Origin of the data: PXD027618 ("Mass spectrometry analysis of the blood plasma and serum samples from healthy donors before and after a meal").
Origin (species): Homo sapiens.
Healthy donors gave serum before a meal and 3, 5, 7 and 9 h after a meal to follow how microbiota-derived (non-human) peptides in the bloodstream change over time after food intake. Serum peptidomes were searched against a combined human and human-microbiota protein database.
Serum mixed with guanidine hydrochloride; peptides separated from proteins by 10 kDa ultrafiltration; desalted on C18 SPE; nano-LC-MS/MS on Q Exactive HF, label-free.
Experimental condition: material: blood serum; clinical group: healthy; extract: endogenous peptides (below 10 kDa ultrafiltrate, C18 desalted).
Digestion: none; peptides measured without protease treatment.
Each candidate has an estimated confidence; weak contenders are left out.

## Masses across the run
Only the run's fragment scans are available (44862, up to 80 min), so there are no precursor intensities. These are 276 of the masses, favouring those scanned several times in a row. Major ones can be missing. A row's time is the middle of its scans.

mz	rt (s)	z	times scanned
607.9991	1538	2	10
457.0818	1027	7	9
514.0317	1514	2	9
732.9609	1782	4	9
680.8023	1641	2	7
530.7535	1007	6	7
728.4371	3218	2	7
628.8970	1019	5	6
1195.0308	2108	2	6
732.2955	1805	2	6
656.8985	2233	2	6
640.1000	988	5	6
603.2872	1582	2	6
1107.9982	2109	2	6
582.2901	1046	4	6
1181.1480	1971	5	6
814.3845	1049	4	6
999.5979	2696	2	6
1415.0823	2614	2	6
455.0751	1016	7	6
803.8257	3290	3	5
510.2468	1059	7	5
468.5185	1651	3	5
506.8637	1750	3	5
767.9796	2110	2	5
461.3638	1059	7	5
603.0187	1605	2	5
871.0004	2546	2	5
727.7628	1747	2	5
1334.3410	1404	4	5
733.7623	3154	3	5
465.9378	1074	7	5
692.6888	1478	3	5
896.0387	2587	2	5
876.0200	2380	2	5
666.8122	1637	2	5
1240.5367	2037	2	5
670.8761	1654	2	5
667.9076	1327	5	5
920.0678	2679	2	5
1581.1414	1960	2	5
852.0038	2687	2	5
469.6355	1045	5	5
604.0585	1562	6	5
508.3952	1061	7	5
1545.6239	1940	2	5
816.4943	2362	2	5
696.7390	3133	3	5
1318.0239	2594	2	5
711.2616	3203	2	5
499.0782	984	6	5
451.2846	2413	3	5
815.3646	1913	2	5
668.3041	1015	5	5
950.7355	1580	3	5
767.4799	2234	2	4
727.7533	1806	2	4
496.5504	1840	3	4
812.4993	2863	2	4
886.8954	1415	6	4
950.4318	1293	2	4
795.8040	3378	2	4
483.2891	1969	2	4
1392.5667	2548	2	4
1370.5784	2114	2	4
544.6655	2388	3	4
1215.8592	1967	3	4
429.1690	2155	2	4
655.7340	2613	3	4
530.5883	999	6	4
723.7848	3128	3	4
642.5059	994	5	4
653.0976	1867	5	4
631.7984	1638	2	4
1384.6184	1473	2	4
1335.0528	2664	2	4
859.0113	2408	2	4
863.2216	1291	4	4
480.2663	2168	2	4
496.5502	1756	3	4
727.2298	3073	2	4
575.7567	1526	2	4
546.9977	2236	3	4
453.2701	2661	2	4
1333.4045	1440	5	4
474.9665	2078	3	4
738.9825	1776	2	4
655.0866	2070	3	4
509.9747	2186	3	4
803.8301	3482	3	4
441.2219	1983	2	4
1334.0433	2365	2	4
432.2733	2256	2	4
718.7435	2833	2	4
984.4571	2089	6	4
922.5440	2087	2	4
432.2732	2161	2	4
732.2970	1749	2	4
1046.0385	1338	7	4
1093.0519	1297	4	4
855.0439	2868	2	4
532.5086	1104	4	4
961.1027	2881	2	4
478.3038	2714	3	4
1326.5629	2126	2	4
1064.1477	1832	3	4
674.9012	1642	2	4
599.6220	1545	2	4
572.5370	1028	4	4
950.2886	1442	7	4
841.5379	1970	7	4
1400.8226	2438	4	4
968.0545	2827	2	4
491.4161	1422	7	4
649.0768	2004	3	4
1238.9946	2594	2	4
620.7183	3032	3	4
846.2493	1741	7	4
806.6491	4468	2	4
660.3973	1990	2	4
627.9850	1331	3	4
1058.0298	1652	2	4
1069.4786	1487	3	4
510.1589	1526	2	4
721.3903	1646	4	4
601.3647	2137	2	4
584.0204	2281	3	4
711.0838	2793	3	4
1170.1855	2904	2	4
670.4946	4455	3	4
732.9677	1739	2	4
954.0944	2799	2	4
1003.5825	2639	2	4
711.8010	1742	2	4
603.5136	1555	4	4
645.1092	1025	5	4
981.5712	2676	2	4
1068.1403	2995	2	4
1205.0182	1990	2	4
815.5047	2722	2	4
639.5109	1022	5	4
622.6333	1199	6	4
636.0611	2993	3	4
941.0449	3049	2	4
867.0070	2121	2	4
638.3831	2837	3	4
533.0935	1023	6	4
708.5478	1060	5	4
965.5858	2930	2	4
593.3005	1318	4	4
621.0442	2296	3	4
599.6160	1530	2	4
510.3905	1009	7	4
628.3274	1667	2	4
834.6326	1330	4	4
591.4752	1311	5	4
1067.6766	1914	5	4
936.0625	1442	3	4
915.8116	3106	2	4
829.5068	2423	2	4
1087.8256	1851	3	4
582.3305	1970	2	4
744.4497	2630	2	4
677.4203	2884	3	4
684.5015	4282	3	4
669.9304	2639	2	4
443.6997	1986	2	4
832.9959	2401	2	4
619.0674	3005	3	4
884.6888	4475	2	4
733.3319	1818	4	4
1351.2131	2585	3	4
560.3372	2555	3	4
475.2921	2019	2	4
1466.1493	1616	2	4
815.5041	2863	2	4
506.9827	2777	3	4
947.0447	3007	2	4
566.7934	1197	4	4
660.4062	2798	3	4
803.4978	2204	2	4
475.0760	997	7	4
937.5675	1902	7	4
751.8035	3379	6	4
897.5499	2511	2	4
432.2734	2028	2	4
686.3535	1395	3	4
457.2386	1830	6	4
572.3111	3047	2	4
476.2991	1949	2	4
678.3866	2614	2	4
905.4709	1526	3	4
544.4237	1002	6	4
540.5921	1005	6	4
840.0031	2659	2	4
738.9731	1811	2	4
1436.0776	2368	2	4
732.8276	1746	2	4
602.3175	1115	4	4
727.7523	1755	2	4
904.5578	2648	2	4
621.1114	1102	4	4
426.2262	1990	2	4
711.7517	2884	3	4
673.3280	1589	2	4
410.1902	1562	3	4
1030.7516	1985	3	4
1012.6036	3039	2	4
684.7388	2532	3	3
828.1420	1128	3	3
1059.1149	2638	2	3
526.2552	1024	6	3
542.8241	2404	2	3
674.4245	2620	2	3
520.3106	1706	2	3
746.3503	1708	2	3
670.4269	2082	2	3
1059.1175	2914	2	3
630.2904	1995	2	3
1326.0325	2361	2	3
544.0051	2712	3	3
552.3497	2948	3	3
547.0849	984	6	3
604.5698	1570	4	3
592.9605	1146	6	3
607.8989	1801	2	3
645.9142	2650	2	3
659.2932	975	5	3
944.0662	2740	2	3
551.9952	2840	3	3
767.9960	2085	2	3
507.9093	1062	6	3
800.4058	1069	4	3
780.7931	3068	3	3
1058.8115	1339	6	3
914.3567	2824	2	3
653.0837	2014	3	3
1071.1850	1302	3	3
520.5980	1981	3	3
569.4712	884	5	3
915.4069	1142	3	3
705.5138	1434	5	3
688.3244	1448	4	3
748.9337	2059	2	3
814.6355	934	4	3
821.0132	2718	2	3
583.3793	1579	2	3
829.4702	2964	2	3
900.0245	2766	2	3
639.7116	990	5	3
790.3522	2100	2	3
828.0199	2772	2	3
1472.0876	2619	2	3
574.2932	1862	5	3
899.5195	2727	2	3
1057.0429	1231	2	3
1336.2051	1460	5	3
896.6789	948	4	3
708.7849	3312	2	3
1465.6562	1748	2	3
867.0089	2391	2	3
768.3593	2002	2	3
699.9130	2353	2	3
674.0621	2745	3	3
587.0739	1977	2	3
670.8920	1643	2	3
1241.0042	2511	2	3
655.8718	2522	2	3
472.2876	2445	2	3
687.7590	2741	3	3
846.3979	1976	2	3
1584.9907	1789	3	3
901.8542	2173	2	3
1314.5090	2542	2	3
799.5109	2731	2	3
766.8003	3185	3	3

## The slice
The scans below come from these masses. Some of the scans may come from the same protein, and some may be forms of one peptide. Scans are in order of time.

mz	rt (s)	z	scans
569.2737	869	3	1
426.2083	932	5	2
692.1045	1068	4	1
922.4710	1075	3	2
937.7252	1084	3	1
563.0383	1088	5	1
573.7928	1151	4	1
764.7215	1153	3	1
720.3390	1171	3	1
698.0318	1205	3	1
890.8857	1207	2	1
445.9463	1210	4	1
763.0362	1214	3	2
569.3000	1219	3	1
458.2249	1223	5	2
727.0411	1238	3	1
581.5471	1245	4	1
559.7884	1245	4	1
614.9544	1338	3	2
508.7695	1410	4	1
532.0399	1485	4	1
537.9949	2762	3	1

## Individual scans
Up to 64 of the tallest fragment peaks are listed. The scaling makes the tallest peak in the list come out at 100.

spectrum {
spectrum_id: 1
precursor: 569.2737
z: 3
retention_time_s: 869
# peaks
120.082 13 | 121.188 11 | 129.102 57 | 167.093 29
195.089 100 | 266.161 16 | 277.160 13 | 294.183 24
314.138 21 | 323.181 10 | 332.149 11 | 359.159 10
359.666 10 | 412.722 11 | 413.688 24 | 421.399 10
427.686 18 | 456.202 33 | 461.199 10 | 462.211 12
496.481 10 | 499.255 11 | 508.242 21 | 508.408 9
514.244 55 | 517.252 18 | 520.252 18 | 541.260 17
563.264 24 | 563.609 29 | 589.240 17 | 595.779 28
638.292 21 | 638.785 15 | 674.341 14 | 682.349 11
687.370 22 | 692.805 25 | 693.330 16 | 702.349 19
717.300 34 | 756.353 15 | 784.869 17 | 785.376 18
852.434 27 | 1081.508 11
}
Explained peaks: 195.089 = b2, 717.300 = b6, 456.202 = b8²⁺, 167.093 = a2, 852.434 = y8, 294.183 = y2, 563.264 = precursor-H2O³⁺, 638.292 = b12²⁺, 314.138 = b3-H2O, 785.376 = y14²⁺ isotope, 427.686 = b7²⁺, 541.260 = b10²⁺, 784.869 = y14²⁺, 589.240 = b5, 266.161 = internal HK, 756.353 = y13²⁺, 120.082 = immonium F, 1081.508 = b10, 332.149 = b3, 682.349 = y6, 359.159 = b6²⁺
Candidate: HGHEQQHGLGHGHKF (confidence 0.99)

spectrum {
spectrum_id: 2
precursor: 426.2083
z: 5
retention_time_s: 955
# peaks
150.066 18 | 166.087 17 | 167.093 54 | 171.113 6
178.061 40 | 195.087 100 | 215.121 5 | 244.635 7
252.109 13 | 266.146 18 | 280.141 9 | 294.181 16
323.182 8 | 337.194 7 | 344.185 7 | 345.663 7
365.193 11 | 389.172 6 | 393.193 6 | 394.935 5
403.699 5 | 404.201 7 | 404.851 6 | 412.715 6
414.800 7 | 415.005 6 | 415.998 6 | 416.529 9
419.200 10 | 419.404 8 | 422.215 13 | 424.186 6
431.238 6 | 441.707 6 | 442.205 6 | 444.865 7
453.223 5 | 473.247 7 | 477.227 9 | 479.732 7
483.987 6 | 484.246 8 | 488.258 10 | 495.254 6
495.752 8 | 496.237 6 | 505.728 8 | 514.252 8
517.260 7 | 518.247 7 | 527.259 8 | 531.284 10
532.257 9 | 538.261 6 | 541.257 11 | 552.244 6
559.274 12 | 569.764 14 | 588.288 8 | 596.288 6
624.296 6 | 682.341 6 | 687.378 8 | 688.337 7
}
Compared with scan 1, this peptide measures about 421.21 Da heavier. Shared peaks include scan 1's y2 and y6. Moved by the same mass, divided by the ion's charge: that scan's b6²⁺ to 569.764 (b11²⁺ here).
Explained peaks: 195.087 = b2, 167.093 = a2, 166.087 = y1, 294.181 = y2, 569.764 = b11²⁺, 422.215 = b5, 252.109 = b3, 559.274 = b6, 541.257 = b6-H2O, 365.193 = b4, 488.258 = y4, 280.141 = b6²⁺, 323.182 = internal GHK, 588.288 = y16³⁺, 505.728 = b10²⁺, 444.865 = b13³⁺, 404.201 = b5-H2O, 244.635 = y4²⁺, 442.205 = b9²⁺ isotope, 495.254 = y9²⁺, 441.707 = b9²⁺, 682.341 = y6, 431.238 = y3, 171.113 = internal GL
Candidate: GHGLGHGHEQQHGLGHGHKF (confidence 0.99)

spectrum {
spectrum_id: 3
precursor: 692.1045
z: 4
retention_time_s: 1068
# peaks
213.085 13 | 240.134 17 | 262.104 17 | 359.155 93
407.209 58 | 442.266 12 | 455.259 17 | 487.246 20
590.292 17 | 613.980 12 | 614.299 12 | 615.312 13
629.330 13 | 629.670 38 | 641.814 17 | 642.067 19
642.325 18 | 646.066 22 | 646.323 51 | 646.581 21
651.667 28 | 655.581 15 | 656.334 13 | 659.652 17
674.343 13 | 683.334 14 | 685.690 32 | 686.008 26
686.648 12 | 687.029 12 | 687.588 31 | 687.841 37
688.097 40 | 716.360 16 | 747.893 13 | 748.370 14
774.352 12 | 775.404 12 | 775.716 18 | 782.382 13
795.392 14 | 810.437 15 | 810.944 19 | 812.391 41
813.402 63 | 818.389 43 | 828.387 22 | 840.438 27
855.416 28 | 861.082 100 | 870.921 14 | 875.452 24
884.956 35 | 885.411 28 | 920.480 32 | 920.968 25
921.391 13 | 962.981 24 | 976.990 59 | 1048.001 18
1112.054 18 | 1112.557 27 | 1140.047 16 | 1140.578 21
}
Explained peaks: 861.082 = y22³⁺, 359.155 = y3, 813.402 = y7, 976.990 = b17²⁺, 407.209 = y7²⁺, 818.389 = y21³⁺, 688.097 = precursor-NH3⁴⁺ isotope, 687.841 = precursor-NH3⁴⁺, 651.667 = b17³⁺, 840.438 = y15²⁺, 487.246 = y4, 262.104 = y2, 455.259 = internal PTQK, 716.360 = y6, 683.334 = b6-NH3, 795.392 = y7-H2O, 747.893 = y13²⁺, 674.343 = y23⁴⁺, 615.312 = y5, 442.266 = b4, 613.980 = b16³⁺
Candidate: AIKEEEEEKGKPRGEEIPTQKPDQ (confidence 0.99)

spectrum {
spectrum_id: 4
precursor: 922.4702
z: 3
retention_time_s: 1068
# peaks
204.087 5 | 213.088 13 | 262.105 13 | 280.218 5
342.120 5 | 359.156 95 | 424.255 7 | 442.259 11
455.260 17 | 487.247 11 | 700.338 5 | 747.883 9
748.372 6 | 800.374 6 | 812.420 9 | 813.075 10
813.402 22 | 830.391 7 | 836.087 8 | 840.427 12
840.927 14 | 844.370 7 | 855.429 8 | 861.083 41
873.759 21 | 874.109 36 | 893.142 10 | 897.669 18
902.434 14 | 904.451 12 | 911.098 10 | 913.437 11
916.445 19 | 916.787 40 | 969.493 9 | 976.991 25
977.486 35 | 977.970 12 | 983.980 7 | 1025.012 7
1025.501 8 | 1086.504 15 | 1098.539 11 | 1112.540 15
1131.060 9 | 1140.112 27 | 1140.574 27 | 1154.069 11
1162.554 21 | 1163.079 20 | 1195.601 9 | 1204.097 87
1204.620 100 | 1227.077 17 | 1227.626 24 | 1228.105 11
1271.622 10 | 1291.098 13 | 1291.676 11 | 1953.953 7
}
Same neutral mass as scan 3, in a different charge state and at about the same time. The peaks in common include that scan's b17²⁺, y2, y3, y4, y7, y13²⁺, y15²⁺ and y22³⁺.
Explained peaks: 359.156 = y3, 1204.097 = b21²⁺, 861.083 = y22³⁺, 916.787 = precursor-NH3³⁺, 977.486 = b17²⁺ isotope, 976.991 = b17²⁺, 813.402 = y7, 1162.554 = y20²⁺, 916.445 = precursor-H2O³⁺, 455.260 = internal PTQK, 1227.077 = y21²⁺, 1086.504 = b9, 840.927 = y15²⁺ isotope, 262.105 = y2, 840.427 = y15²⁺, 487.247 = y4, 1154.069 = y20-NH3²⁺, 442.259 = b4, 1271.622 = b11, 747.883 = y13²⁺, 1195.601 = b21-NH3²⁺, 1131.060 = b20-H2O²⁺, 1025.501 = b18²⁺, 1025.012 = y18-NH3²⁺, 424.255 = b4-H2O, 700.338 = b6, 342.120 = y3-NH3
Candidate: AIKEEEEEKGKPRGEEIPTQKPDQ (confidence 0.90)

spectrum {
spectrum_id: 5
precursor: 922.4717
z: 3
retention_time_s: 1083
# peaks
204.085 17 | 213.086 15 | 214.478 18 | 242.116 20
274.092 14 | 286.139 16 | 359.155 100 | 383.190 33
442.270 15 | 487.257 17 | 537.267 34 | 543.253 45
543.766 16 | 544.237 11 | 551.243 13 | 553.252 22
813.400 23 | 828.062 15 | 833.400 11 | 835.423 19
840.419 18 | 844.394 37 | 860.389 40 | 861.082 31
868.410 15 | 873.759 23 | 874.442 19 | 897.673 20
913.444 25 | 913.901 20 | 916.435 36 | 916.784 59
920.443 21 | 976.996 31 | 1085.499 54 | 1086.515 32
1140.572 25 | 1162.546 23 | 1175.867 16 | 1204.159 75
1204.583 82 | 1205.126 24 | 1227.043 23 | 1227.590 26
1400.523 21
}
Same neutral mass as scan 3, in a different charge state and at about the same time. Recurring here: that scan's b4, b17²⁺, y3, y4, y7 and y15²⁺.
Explained peaks: 359.155 = y3, 916.784 = precursor-NH3³⁺, 1086.515 = b9, 976.996 = b17²⁺, 1162.546 = y20²⁺, 813.400 = y7, 920.443 = b16²⁺, 840.419 = y15²⁺, 487.257 = y4, 543.766 = b9²⁺, 442.270 = b4
Candidate: AIKEEEEEKGKPRGEEIPTQKPDQ (confidence 0.90)

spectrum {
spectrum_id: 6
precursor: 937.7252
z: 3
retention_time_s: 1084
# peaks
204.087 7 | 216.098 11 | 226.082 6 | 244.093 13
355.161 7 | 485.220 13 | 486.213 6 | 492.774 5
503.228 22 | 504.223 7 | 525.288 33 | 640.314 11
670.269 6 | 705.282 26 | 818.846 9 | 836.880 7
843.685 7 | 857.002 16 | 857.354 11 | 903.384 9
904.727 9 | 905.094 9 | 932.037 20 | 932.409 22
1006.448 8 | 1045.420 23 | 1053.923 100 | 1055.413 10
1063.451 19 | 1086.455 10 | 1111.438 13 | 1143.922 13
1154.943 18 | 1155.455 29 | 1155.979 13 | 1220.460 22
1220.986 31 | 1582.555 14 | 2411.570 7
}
Explained peaks: 1053.923 = y18²⁺, 525.288 = y4, 705.282 = b6, 1045.420 = y18-NH3²⁺, 503.228 = b4, 932.037 = precursor-NH3³⁺, 1063.451 = y9, 1143.922 = b20²⁺, 1111.438 = y19²⁺, 244.093 = b2, 485.220 = b4-H2O, 216.098 = a2, 640.314 = y5, 1006.448 = y8, 355.161 = b3-NH3, 226.082 = b2-H2O
Candidate: NEKMSDPNMEANSHYGHNDDVRNH (confidence 0.90)

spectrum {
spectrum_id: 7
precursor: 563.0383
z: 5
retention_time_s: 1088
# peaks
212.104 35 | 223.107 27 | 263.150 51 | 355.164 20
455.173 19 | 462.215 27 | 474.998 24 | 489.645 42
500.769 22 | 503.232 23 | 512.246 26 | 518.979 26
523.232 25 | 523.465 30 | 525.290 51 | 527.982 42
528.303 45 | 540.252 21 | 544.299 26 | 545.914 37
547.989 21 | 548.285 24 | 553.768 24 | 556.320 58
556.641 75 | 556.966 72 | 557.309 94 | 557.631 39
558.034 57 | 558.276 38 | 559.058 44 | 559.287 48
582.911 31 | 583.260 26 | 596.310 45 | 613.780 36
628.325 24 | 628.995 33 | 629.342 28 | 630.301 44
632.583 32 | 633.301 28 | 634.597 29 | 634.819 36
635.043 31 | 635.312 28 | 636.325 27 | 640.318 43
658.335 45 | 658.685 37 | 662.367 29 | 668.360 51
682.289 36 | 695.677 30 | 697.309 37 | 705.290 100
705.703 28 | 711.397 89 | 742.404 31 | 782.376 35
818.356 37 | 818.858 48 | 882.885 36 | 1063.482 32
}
The same neutral mass as scan 6, in a different charge state and at about the same time. The peaks in common include scan 6's b4, b6, y4 and y5.
Explained peaks: 705.290 = b6, 525.290 = y4, 263.150 = y4²⁺, 818.858 = y14²⁺ isotope, 640.318 = y5, 818.356 = y14²⁺, 545.914 = y14³⁺, 882.885 = y15²⁺, 613.780 = y10²⁺, 682.289 = y11²⁺, 1063.482 = y9, 523.232 = y9-H2O²⁺, 503.232 = b4, 355.164 = y9³⁺
Candidate: NEKMSDPNMEANSHYGHNDDVRNH (confidence 0.90)

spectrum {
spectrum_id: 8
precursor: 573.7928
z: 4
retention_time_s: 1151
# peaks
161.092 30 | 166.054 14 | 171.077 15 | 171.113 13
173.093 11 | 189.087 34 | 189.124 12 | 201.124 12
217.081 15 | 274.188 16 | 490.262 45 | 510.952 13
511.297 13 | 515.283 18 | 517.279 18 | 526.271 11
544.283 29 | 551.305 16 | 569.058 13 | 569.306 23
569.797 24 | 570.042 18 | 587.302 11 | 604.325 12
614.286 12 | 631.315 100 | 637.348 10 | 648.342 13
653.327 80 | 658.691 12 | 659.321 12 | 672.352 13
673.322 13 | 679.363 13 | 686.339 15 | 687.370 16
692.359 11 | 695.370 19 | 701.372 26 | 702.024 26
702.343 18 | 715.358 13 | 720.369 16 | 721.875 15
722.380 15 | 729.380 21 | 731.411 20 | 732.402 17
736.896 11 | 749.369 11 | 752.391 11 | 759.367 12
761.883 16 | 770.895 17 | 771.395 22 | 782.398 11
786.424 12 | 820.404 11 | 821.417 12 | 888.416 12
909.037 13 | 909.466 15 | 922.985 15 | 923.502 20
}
Explained peaks: 653.327 = y5, 490.262 = y4, 771.395 = b14²⁺ isotope, 770.895 = b14²⁺, 761.883 = b14-H2O²⁺, 274.188 = y2, 720.369 = b13²⁺, 752.391 = y6, 820.404 = b15²⁺, 173.093 = a2
Candidate: AESHKDLGKKDTETVYSEVR (confidence 0.90)

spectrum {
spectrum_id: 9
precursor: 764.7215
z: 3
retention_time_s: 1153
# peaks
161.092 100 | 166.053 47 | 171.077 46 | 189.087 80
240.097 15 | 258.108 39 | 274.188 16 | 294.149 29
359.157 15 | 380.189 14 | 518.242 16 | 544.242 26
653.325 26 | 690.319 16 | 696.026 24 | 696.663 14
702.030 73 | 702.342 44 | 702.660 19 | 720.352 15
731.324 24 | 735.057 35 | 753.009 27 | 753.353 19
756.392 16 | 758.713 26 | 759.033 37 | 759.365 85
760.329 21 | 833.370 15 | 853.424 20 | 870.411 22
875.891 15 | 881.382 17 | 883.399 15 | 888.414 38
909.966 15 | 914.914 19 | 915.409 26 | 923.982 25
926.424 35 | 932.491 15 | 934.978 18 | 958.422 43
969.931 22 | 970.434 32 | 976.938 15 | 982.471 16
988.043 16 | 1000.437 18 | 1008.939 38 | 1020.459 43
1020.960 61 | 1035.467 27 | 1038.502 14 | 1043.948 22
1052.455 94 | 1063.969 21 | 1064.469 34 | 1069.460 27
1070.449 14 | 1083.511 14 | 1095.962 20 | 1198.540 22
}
The same neutral mass as scan 8, in a different charge state and at about the same time. Shared peaks include scan 8's b13²⁺, y2 and y5.
Explained peaks: 759.365 = precursor-NH3³⁺ isotope, 759.033 = precursor-NH3³⁺, 758.713 = precursor-H2O³⁺, 653.325 = y5, 1198.540 = y10, 853.424 = y7, 756.392 = y13²⁺, 274.188 = y2, 982.471 = y8, 720.352 = b13²⁺, 1083.511 = y9
Candidate: AESHKDLGKKDTETVYSEVR (confidence 0.90)

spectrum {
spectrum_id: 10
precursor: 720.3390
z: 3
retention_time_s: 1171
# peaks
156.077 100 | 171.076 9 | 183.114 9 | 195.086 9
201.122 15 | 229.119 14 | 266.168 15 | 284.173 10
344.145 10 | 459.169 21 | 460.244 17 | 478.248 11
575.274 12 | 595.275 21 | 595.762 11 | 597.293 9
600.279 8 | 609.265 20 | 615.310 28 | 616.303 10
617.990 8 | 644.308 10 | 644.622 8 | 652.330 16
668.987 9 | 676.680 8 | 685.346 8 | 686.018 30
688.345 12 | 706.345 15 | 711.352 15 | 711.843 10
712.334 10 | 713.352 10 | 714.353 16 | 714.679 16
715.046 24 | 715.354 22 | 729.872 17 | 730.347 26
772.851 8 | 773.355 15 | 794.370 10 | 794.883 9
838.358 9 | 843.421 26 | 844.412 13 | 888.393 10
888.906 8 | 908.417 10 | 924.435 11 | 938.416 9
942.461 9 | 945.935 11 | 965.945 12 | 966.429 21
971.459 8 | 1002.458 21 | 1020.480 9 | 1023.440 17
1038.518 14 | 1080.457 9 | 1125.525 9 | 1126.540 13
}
Explained peaks: 156.077 = y1, 615.310 = y5, 730.347 = y6, 843.421 = y7, 966.429 = b8, 459.169 = b4, 1002.458 = b18²⁺, 609.265 = b11²⁺, 1023.440 = b9, 729.872 = y13²⁺, 460.244 = y4-H2O, 652.330 = y12-H2O²⁺, 773.355 = b14²⁺ isotope, 706.345 = b13-H2O²⁺, 201.122 = a2, 229.119 = b2, 965.945 = y17²⁺, 478.248 = y4, 344.145 = b3, 908.417 = y16²⁺, 284.173 = y2, 794.370 = y14²⁺, 712.334 = y6-H2O, 1080.457 = b10, 195.086 = internal GH, 938.416 = b17²⁺, 838.358 = b7, 597.293 = y11²⁺, 772.851 = b14²⁺
Candidate: LDDDLEHQGGHVLDHGHKH (confidence 0.99)

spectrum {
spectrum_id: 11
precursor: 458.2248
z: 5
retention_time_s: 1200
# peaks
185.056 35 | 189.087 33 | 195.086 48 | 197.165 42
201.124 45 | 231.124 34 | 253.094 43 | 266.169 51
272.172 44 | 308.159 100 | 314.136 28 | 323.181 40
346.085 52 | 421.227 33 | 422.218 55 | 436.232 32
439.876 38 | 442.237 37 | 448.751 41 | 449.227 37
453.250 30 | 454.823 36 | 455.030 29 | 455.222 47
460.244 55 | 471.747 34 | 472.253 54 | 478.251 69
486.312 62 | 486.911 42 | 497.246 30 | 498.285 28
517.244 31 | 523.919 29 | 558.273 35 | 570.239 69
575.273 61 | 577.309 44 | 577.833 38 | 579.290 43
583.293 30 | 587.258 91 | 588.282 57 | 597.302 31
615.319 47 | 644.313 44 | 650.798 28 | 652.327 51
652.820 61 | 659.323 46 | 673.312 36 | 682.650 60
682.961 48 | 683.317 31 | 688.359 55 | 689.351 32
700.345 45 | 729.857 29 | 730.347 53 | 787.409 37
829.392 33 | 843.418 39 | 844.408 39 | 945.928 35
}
Relative to scan 10, this peptide measures about 128.09 Da heavier. The peaks in common include scan 10's y4, y5, y6, y7, y11²⁺ and y13²⁺. Shifted by that mass, divided by the ion's charge: that scan's b4 to 587.258 (b5 here), b11²⁺ to 673.312 (b12²⁺ here).
Explained peaks: 308.159 = y5²⁺, 587.258 = b5, 570.239 = b5-NH3, 478.251 = y4, 652.820 = y12-NH3²⁺, 682.650 = y18³⁺, 422.218 = y7²⁺, 460.244 = y4-H2O, 730.347 = y6, 652.327 = y12-H2O²⁺, 195.086 = internal GH, 455.222 = b4-NH3, 615.319 = y5, 700.345 = b6, 644.313 = y17³⁺, 253.094 = internal DH, 486.911 = y13³⁺, 323.181 = internal GHK, 843.418 = y7, 454.823 = precursor-NH3⁵⁺, 673.312 = b12²⁺, 558.273 = b15³⁺, 471.747 = y8²⁺, 829.392 = b7, 421.227 = y3, 683.317 = b6-NH3, 597.302 = y11²⁺, 729.857 = y13²⁺
Candidate: KLDDDLEHQGGHVLDHGHKH (confidence 0.99)

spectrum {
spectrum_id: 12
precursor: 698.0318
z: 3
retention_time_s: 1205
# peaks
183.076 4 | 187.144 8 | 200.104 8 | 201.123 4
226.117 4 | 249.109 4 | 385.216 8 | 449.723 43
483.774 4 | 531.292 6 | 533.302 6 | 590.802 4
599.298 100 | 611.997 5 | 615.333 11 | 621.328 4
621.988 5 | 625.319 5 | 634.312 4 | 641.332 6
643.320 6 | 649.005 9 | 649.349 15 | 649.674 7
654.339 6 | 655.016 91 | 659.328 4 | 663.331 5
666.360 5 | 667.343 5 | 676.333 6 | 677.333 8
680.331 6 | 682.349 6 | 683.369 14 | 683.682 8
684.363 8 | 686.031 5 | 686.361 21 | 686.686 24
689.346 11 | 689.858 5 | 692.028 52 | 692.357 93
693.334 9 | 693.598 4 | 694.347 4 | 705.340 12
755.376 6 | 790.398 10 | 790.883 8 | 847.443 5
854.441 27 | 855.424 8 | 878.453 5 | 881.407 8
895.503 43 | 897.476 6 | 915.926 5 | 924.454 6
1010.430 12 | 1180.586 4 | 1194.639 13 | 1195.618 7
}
Explained peaks: 599.298 = y10²⁺, 692.357 = precursor-NH3³⁺, 655.016 = y17³⁺, 692.028 = precursor-H2O³⁺, 895.503 = b8, 449.723 = y7²⁺, 854.441 = y15²⁺, 1194.639 = b11, 705.340 = y12²⁺, 790.398 = y14²⁺, 385.216 = b3, 881.407 = y7-NH3, 533.302 = b10²⁺, 483.774 = b9²⁺, 201.123 = a2, 249.109 = y2
Candidate: EVRKAVPDAVESRYSRTE (confidence 0.99)

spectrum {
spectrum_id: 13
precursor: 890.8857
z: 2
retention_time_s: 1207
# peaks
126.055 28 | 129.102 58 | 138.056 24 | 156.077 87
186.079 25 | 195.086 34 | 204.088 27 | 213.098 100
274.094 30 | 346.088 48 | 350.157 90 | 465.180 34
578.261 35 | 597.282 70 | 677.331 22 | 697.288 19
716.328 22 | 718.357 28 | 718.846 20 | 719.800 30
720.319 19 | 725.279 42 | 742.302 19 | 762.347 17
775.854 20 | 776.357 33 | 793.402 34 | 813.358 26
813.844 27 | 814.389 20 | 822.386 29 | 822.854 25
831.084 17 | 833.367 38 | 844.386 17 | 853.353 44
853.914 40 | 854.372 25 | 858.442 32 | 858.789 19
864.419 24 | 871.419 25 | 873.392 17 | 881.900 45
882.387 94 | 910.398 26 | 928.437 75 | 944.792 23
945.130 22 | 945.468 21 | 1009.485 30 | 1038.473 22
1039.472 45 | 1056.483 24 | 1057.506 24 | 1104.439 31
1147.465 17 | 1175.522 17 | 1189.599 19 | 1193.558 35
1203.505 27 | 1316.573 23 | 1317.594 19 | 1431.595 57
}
Explained peaks: 213.098 = y2, 882.387 = precursor-NH3²⁺, 350.157 = y3, 156.077 = y1, 928.437 = y9, 597.282 = y11²⁺, 1431.595 = b13, 346.088 = b3, 1039.472 = y10-NH3, 725.279 = b6, 833.367 = y15²⁺, 1193.558 = y11, 578.261 = y5, 195.086 = y2-H2O, 465.180 = y4, 776.357 = y14²⁺ isotope, 1104.439 = b10, 718.357 = y13²⁺, 1203.505 = b11, 813.358 = b15²⁺, 871.419 = y8, 1056.483 = y10, 1316.573 = b12, 1038.473 = y10-H2O, 677.331 = y6, 814.389 = y7, 775.854 = y14²⁺, 1175.522 = y11-H2O
Candidate: DDDLEHQGGHVLDHGH (confidence 0.99)

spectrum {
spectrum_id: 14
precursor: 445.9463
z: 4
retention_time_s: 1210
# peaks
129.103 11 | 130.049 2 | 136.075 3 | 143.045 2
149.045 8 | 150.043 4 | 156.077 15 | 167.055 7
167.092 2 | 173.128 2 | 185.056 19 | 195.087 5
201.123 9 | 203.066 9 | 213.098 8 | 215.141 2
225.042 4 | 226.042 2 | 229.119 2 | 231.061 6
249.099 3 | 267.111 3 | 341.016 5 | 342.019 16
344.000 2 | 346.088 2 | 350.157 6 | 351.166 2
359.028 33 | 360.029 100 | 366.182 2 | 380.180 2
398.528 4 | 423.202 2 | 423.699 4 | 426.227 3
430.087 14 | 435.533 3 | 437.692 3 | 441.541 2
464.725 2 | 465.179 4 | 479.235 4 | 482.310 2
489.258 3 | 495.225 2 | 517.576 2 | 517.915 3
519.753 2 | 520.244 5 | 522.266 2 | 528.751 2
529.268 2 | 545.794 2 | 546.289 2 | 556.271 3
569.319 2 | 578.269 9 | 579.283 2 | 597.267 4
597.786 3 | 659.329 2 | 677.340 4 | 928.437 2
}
Same neutral mass as scan 13, in a different charge state and at about the same time. Recurring here: scan 13's b3, y1, y2, y3, y4, y5, y6 and y9.
Explained peaks: 156.077 = y1, 578.269 = y5, 203.066 = a2, 213.098 = y2, 231.061 = b2, 350.157 = y3, 520.244 = y10-NH3²⁺, 195.087 = y2-H2O, 677.340 = y6, 479.235 = y13³⁺, 398.528 = y11³⁺, 465.179 = y4, 517.915 = y14³⁺ isotope, 519.753 = y10-H2O²⁺, 464.725 = y9²⁺, 528.751 = y10²⁺, 517.576 = y14³⁺, 423.202 = internal LDHG, 659.329 = y6-H2O, 441.541 = y12³⁺, 928.437 = y9, 346.088 = b3
Candidate: DDDLEHQGGHVLDHGH (confidence 0.99)

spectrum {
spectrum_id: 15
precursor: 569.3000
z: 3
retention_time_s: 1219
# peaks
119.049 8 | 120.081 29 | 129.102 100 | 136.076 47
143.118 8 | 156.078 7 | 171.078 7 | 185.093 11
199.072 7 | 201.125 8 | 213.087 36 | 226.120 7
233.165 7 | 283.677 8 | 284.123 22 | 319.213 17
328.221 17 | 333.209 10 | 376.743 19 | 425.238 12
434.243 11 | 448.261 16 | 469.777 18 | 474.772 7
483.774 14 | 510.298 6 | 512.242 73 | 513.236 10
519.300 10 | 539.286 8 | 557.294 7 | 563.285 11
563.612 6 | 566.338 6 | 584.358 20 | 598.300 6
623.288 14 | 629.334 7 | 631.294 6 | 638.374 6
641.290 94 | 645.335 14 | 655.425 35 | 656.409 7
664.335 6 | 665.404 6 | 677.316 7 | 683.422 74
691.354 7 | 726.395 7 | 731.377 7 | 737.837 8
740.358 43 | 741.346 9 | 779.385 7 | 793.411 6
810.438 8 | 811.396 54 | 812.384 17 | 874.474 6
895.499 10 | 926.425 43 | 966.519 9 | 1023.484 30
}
Explained peaks: 641.290 = y5, 683.422 = b6, 512.242 = y4, 811.396 = y7, 136.076 = immonium Y, 926.425 = y8, 740.358 = y6, 213.087 = internal PD, 655.425 = a6, 1023.484 = y9, 284.123 = internal PDA, 584.358 = b5, 448.261 = b8²⁺, 483.774 = b9²⁺, 623.288 = y5-H2O, 185.093 = internal PD-CO, 895.499 = b8, 333.209 = b6-H2O²⁺, 201.125 = a2, 283.677 = b5-H2O²⁺, 474.772 = b9-H2O²⁺, 566.338 = b5-H2O, 665.404 = b6-H2O
Candidate: EVRKAVPDAVESRYS (confidence 0.99)

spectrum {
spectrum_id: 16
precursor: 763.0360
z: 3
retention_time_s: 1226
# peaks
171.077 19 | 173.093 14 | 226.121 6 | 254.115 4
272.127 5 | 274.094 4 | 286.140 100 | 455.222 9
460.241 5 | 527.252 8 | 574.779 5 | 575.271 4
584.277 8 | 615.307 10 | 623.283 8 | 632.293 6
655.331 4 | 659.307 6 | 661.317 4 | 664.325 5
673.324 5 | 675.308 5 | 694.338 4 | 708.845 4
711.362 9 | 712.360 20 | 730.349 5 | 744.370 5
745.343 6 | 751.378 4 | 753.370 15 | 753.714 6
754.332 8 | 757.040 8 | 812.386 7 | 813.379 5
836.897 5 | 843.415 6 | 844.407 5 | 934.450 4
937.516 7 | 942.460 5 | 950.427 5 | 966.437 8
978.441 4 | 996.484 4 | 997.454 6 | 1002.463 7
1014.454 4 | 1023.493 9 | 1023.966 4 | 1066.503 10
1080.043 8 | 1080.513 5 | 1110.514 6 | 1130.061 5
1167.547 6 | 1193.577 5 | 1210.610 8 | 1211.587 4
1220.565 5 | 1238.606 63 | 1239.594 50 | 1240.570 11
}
Same neutral mass as scan 11, in a different charge state and at about the same time. The peaks in common include that scan's b12²⁺, y5, y6 and y7.
Explained peaks: 615.307 = y5, 1066.503 = b19²⁺, 455.222 = b4-NH3, 757.040 = precursor-H2O³⁺, 966.437 = b8, 1002.463 = b18²⁺, 843.415 = y7, 730.349 = y6, 673.324 = b12²⁺, 836.897 = b15²⁺, 460.241 = y4-H2O, 1193.577 = y11, 1014.454 = y18-H2O²⁺, 661.317 = y12²⁺
Candidate: KLDDDLEHQGGHVLDHGHKH (confidence 0.90)

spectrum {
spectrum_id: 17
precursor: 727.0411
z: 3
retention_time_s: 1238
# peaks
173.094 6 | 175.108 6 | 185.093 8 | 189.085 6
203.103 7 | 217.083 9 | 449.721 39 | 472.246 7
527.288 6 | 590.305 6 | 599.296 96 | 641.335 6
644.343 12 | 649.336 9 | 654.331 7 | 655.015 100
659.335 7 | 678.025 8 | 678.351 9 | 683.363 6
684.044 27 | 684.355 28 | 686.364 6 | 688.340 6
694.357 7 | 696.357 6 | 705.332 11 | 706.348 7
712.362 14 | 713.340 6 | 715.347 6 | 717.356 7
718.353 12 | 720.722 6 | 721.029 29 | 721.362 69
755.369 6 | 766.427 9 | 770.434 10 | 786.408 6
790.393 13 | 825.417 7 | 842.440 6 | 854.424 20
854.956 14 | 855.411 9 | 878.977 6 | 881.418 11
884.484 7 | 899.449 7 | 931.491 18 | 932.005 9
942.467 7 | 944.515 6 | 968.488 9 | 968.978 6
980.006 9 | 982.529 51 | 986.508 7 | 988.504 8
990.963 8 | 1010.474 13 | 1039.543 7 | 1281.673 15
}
Compared with scan 12, the neutral mass is about 87.03 Da heavier. The peaks in common include that scan's y7²⁺, y10²⁺, y12²⁺, y14²⁺, y15²⁺ and y17³⁺. Shifted by that mass, divided by the ion's charge: scan 12's b3 to 472.246 (b4 here), b8 to 982.529 (b9 here), b9²⁺ to 527.288 (b10²⁺ here), b11 to 1281.673 (b12 here).
Explained peaks: 655.015 = y17³⁺, 599.296 = y10²⁺, 721.362 = precursor-NH3³⁺, 982.529 = b9, 449.721 = y7²⁺, 721.029 = precursor-H2O³⁺, 854.424 = y15²⁺, 1281.673 = b12, 790.393 = y14²⁺, 881.418 = y7-NH3, 705.332 = y12²⁺, 217.083 = b2, 472.246 = b4, 189.085 = a2, 641.335 = b12²⁺, 527.288 = b10²⁺
Candidate: SEVRKAVPDAVESRYSRTE (confidence 0.90)

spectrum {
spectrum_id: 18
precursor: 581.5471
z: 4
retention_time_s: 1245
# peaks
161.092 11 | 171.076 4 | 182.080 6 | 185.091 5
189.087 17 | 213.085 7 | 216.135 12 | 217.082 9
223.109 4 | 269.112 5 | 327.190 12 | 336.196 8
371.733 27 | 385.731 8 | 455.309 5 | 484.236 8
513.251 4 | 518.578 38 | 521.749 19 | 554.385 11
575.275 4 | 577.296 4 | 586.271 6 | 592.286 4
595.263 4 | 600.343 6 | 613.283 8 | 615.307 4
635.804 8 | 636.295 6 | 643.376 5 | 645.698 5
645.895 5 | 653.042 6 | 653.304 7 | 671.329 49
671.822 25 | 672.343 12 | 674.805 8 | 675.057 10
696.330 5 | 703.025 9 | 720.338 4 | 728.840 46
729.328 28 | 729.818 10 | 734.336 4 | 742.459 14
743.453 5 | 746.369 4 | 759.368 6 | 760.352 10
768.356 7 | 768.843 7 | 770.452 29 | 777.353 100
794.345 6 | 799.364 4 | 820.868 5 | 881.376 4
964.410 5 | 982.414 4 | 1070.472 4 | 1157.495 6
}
Compared with scan 17, the neutral mass is about 144.06 Da heavier. Recurring here: that scan's b2. Shifted by that mass, divided by the ion's charge: that scan's y7²⁺ to 521.749 (y9²⁺ here), y10²⁺ to 671.329 (y12²⁺ here), y12²⁺ to 777.353 (y14²⁺ here), y17³⁺ to 703.025 (y19³⁺ here).
Explained peaks: 777.353 = y14²⁺, 671.329 = y12²⁺, 728.840 = y13²⁺, 518.578 = y14³⁺, 770.452 = b7, 521.749 = y9²⁺, 189.087 = a2, 742.459 = a7, 327.190 = b6-H2O²⁺, 217.082 = b2, 703.025 = y19³⁺, 635.804 = y11²⁺, 385.731 = b7²⁺, 336.196 = b6²⁺, 768.356 = y14-H2O²⁺, 213.085 = internal PD, 768.843 = y14-NH3²⁺, 586.271 = y10²⁺, 636.295 = y6, 600.343 = b5, 185.091 = internal PD-CO, 455.309 = internal VRKA, 577.296 = precursor-NH3⁴⁺, 575.275 = y16³⁺, 799.364 = y7
Candidate: SEVRKAVPDAVESRYSRTEGS (confidence 0.99)
Probably co-isolated: TSYNRGDSTFESKSY (3+), giving 182.080 = y1, 269.112 = y2, 613.283 = y5, 760.352 = y6, 794.345 = b7, 881.376 = b8

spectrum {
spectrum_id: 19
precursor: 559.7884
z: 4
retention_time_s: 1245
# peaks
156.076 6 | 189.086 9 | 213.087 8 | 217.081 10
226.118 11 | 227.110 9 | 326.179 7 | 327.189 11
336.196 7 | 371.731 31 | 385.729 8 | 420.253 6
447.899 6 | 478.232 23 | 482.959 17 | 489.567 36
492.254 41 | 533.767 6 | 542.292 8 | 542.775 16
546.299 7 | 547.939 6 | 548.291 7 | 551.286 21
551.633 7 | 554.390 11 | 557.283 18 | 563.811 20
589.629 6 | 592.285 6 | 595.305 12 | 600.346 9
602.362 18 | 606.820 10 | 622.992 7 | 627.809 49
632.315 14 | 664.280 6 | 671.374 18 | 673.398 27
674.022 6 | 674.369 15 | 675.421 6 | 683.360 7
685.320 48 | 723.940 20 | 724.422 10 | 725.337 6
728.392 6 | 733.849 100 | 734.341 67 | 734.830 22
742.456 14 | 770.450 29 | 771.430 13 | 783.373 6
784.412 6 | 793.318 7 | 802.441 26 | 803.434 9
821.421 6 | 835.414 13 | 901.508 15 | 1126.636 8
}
Relative to scan 17, the neutral mass is about 57.02 Da heavier. Recurring here: scan 17's b2. Moved by the same mass, divided by the ion's charge: scan 17's y7²⁺ to 478.232 (y8²⁺ here), y10²⁺ to 627.809 (y11²⁺ here), y12²⁺ to 733.849 (y13²⁺ here), y17³⁺ to 674.022 (y18³⁺ here).
Explained peaks: 733.849 = y13²⁺, 627.809 = y11²⁺, 685.320 = y12²⁺, 489.567 = y13³⁺, 770.450 = b7, 478.232 = y8²⁺, 671.374 = b6, 742.456 = a7, 327.189 = b6-H2O²⁺, 217.081 = b2, 600.346 = b5, 189.086 = a2, 385.729 = b7²⁺, 336.196 = b6²⁺, 592.285 = y10²⁺, 674.022 = y18³⁺, 783.373 = y14²⁺, 725.337 = y13-NH3²⁺
Candidate: SEVRKAVPDAVESRYSRTEG (confidence 0.90)

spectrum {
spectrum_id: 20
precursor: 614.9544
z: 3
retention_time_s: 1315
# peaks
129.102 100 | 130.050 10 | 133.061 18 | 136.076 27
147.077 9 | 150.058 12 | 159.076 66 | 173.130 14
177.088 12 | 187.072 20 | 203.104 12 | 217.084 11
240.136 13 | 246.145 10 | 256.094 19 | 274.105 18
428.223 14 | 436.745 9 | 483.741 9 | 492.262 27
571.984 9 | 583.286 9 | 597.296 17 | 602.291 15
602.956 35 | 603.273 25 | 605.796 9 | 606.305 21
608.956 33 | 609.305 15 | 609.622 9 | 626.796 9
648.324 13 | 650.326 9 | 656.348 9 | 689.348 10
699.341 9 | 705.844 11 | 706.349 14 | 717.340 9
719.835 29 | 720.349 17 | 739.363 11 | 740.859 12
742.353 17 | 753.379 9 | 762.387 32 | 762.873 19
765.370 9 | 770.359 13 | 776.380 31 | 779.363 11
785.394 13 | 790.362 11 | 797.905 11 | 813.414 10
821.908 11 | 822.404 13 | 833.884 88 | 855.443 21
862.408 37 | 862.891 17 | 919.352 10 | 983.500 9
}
Explained peaks: 833.884 = b15²⁺, 159.076 = a2, 862.408 = b16²⁺, 608.956 = precursor-H2O³⁺, 776.380 = b14²⁺, 719.835 = b13²⁺, 136.076 = immonium Y, 187.072 = b2, 274.105 = y3-H2O, 706.349 = y13-H2O²⁺ isotope, 770.359 = y14-H2O²⁺, 177.088 = y2, 705.844 = y13-H2O²⁺, 779.363 = y14²⁺, 583.286 = b10²⁺
Candidate: DAVESRYSRTEGSLDGT (confidence 0.90)

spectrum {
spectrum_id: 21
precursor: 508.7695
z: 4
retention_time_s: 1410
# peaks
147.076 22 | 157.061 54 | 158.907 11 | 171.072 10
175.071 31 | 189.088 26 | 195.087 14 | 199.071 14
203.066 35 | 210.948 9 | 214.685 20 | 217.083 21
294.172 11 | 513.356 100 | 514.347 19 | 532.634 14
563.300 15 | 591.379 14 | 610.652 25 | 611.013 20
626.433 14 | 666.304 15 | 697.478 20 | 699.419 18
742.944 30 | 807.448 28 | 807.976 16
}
Explained peaks: 513.356 = y4, 203.066 = b2, 175.071 = a2, 742.944 = y13²⁺, 189.088 = internal SE-CO, 217.083 = internal SE, 697.478 = y6, 699.419 = y12²⁺, 199.071 = internal SE-H2O, 626.433 = y5, 591.379 = y10²⁺
Candidate: SDSEESSEKDKLAIPKRL (confidence 0.90)

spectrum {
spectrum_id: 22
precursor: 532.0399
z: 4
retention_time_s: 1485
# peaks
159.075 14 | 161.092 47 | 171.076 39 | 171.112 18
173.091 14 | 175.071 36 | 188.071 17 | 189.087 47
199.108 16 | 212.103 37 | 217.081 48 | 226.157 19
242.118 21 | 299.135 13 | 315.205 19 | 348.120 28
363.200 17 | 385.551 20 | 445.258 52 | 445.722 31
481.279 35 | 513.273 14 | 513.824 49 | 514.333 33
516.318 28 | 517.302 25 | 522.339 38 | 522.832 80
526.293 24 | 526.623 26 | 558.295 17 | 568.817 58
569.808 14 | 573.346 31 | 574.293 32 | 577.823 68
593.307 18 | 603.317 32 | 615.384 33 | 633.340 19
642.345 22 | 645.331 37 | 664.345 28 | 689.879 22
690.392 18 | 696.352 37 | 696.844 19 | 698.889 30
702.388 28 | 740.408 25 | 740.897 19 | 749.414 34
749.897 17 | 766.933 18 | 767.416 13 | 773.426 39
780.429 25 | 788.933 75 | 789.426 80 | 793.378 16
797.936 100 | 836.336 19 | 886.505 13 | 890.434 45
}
Explained peaks: 797.936 = y14²⁺, 789.426 = y14-NH3²⁺, 788.933 = y14-H2O²⁺, 577.823 = y10²⁺, 568.817 = y10-H2O²⁺, 445.258 = y7²⁺, 189.087 = b2, 161.092 = a2, 171.076 = b2-H2O, 749.414 = y13²⁺, 698.889 = y12²⁺, 740.408 = y13-H2O²⁺, 689.879 = y12-H2O²⁺, 642.345 = y11²⁺, 242.118 = b3-H2O, 385.551 = y10³⁺, 633.340 = y11-H2O²⁺, 740.897 = y13-NH3²⁺, 171.112 = internal GL, 363.200 = y3, 199.108 = internal PT, 173.091 = internal AT, 513.273 = b6-H2O, 159.075 = internal SA
Candidate: TSATGLPTLEPAPVRRDRST (confidence 0.90)

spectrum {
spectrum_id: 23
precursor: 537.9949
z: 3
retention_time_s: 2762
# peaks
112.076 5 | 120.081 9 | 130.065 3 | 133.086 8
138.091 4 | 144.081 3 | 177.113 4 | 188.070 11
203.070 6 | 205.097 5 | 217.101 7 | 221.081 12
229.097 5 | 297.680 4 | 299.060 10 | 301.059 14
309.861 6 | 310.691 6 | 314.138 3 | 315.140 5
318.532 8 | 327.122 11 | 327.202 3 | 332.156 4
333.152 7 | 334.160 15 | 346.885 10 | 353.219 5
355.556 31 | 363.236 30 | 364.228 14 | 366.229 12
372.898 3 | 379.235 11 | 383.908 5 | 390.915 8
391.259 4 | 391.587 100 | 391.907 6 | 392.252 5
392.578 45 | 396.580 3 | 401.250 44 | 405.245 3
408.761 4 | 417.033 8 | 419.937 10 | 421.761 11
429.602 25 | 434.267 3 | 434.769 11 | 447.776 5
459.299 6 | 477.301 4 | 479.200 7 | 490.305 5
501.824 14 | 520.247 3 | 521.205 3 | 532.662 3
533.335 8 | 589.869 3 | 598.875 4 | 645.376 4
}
Explained peaks: -
Candidate: not identified

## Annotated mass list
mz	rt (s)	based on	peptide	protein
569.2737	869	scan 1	HGHEQQHGLGHGHKF	KNG1
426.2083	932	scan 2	GHGLGHGHEQQHGLGHGHKF	KNG1
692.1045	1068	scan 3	AIKEEEEEKGKPRGEEIPTQKPDQ	PDE3A
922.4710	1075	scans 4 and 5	AIKEEEEEKGKPRGEEIPTQKPDQ	PDE3A
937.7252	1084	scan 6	NEKMSDPNMEANSHYGHNDDVRNH	PECAM1
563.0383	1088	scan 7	NEKMSDPNMEANSHYGHNDDVRNH	PECAM1
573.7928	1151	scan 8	AESHKDLGKKDTETVYSEVR	PECAM1
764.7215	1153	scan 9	AESHKDLGKKDTETVYSEVR	PECAM1
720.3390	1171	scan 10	LDDDLEHQGGHVLDHGHKH	KNG1
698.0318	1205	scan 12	EVRKAVPDAVESRYSRTE	PECAM1
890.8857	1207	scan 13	DDDLEHQGGHVLDHGH	KNG1
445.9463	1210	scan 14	DDDLEHQGGHVLDHGH	KNG1
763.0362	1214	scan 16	KLDDDLEHQGGHVLDHGHKH	KNG1
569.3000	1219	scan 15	EVRKAVPDAVESRYS	PECAM1
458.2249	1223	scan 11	KLDDDLEHQGGHVLDHGHKH	KNG1
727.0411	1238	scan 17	SEVRKAVPDAVESRYSRTE	PECAM1
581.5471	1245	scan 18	SEVRKAVPDAVESRYSRTEGS	PECAM1
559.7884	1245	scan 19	SEVRKAVPDAVESRYSRTEG	PECAM1
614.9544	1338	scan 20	DAVESRYSRTEGSLDGT	PECAM1
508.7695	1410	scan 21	SDSEESSEKDKLAIPKRL	PDE3A
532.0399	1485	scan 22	TSATGLPTLEPAPVRRDRST	PDE3A
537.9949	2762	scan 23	unlabelled	-

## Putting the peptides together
- Scans 1, 2, 10, 11, 13, 14 and 16: 5 peptides of Kininogen-1 (KNG1, P01042). These scans cover residues 458-497 of its 644 residues.
- Scans 3, 4, 5, 21 and 22: 3 peptides of cGMP-inhibited 3',5'-cyclic phosphodiesterase 3A (PDE3A, Q14432). These scans cover residues 408-425, 445-464 and 1118-1141 of its 1141 residues.
- Scans 6, 7, 8, 9, 12, 15, 17, 18, 19 and 20: 8 peptides of Platelet endothelial cell adhesion molecule (PECAM1, P16284). These scans cover residues 649-672 and 698-738 of its 738 residues.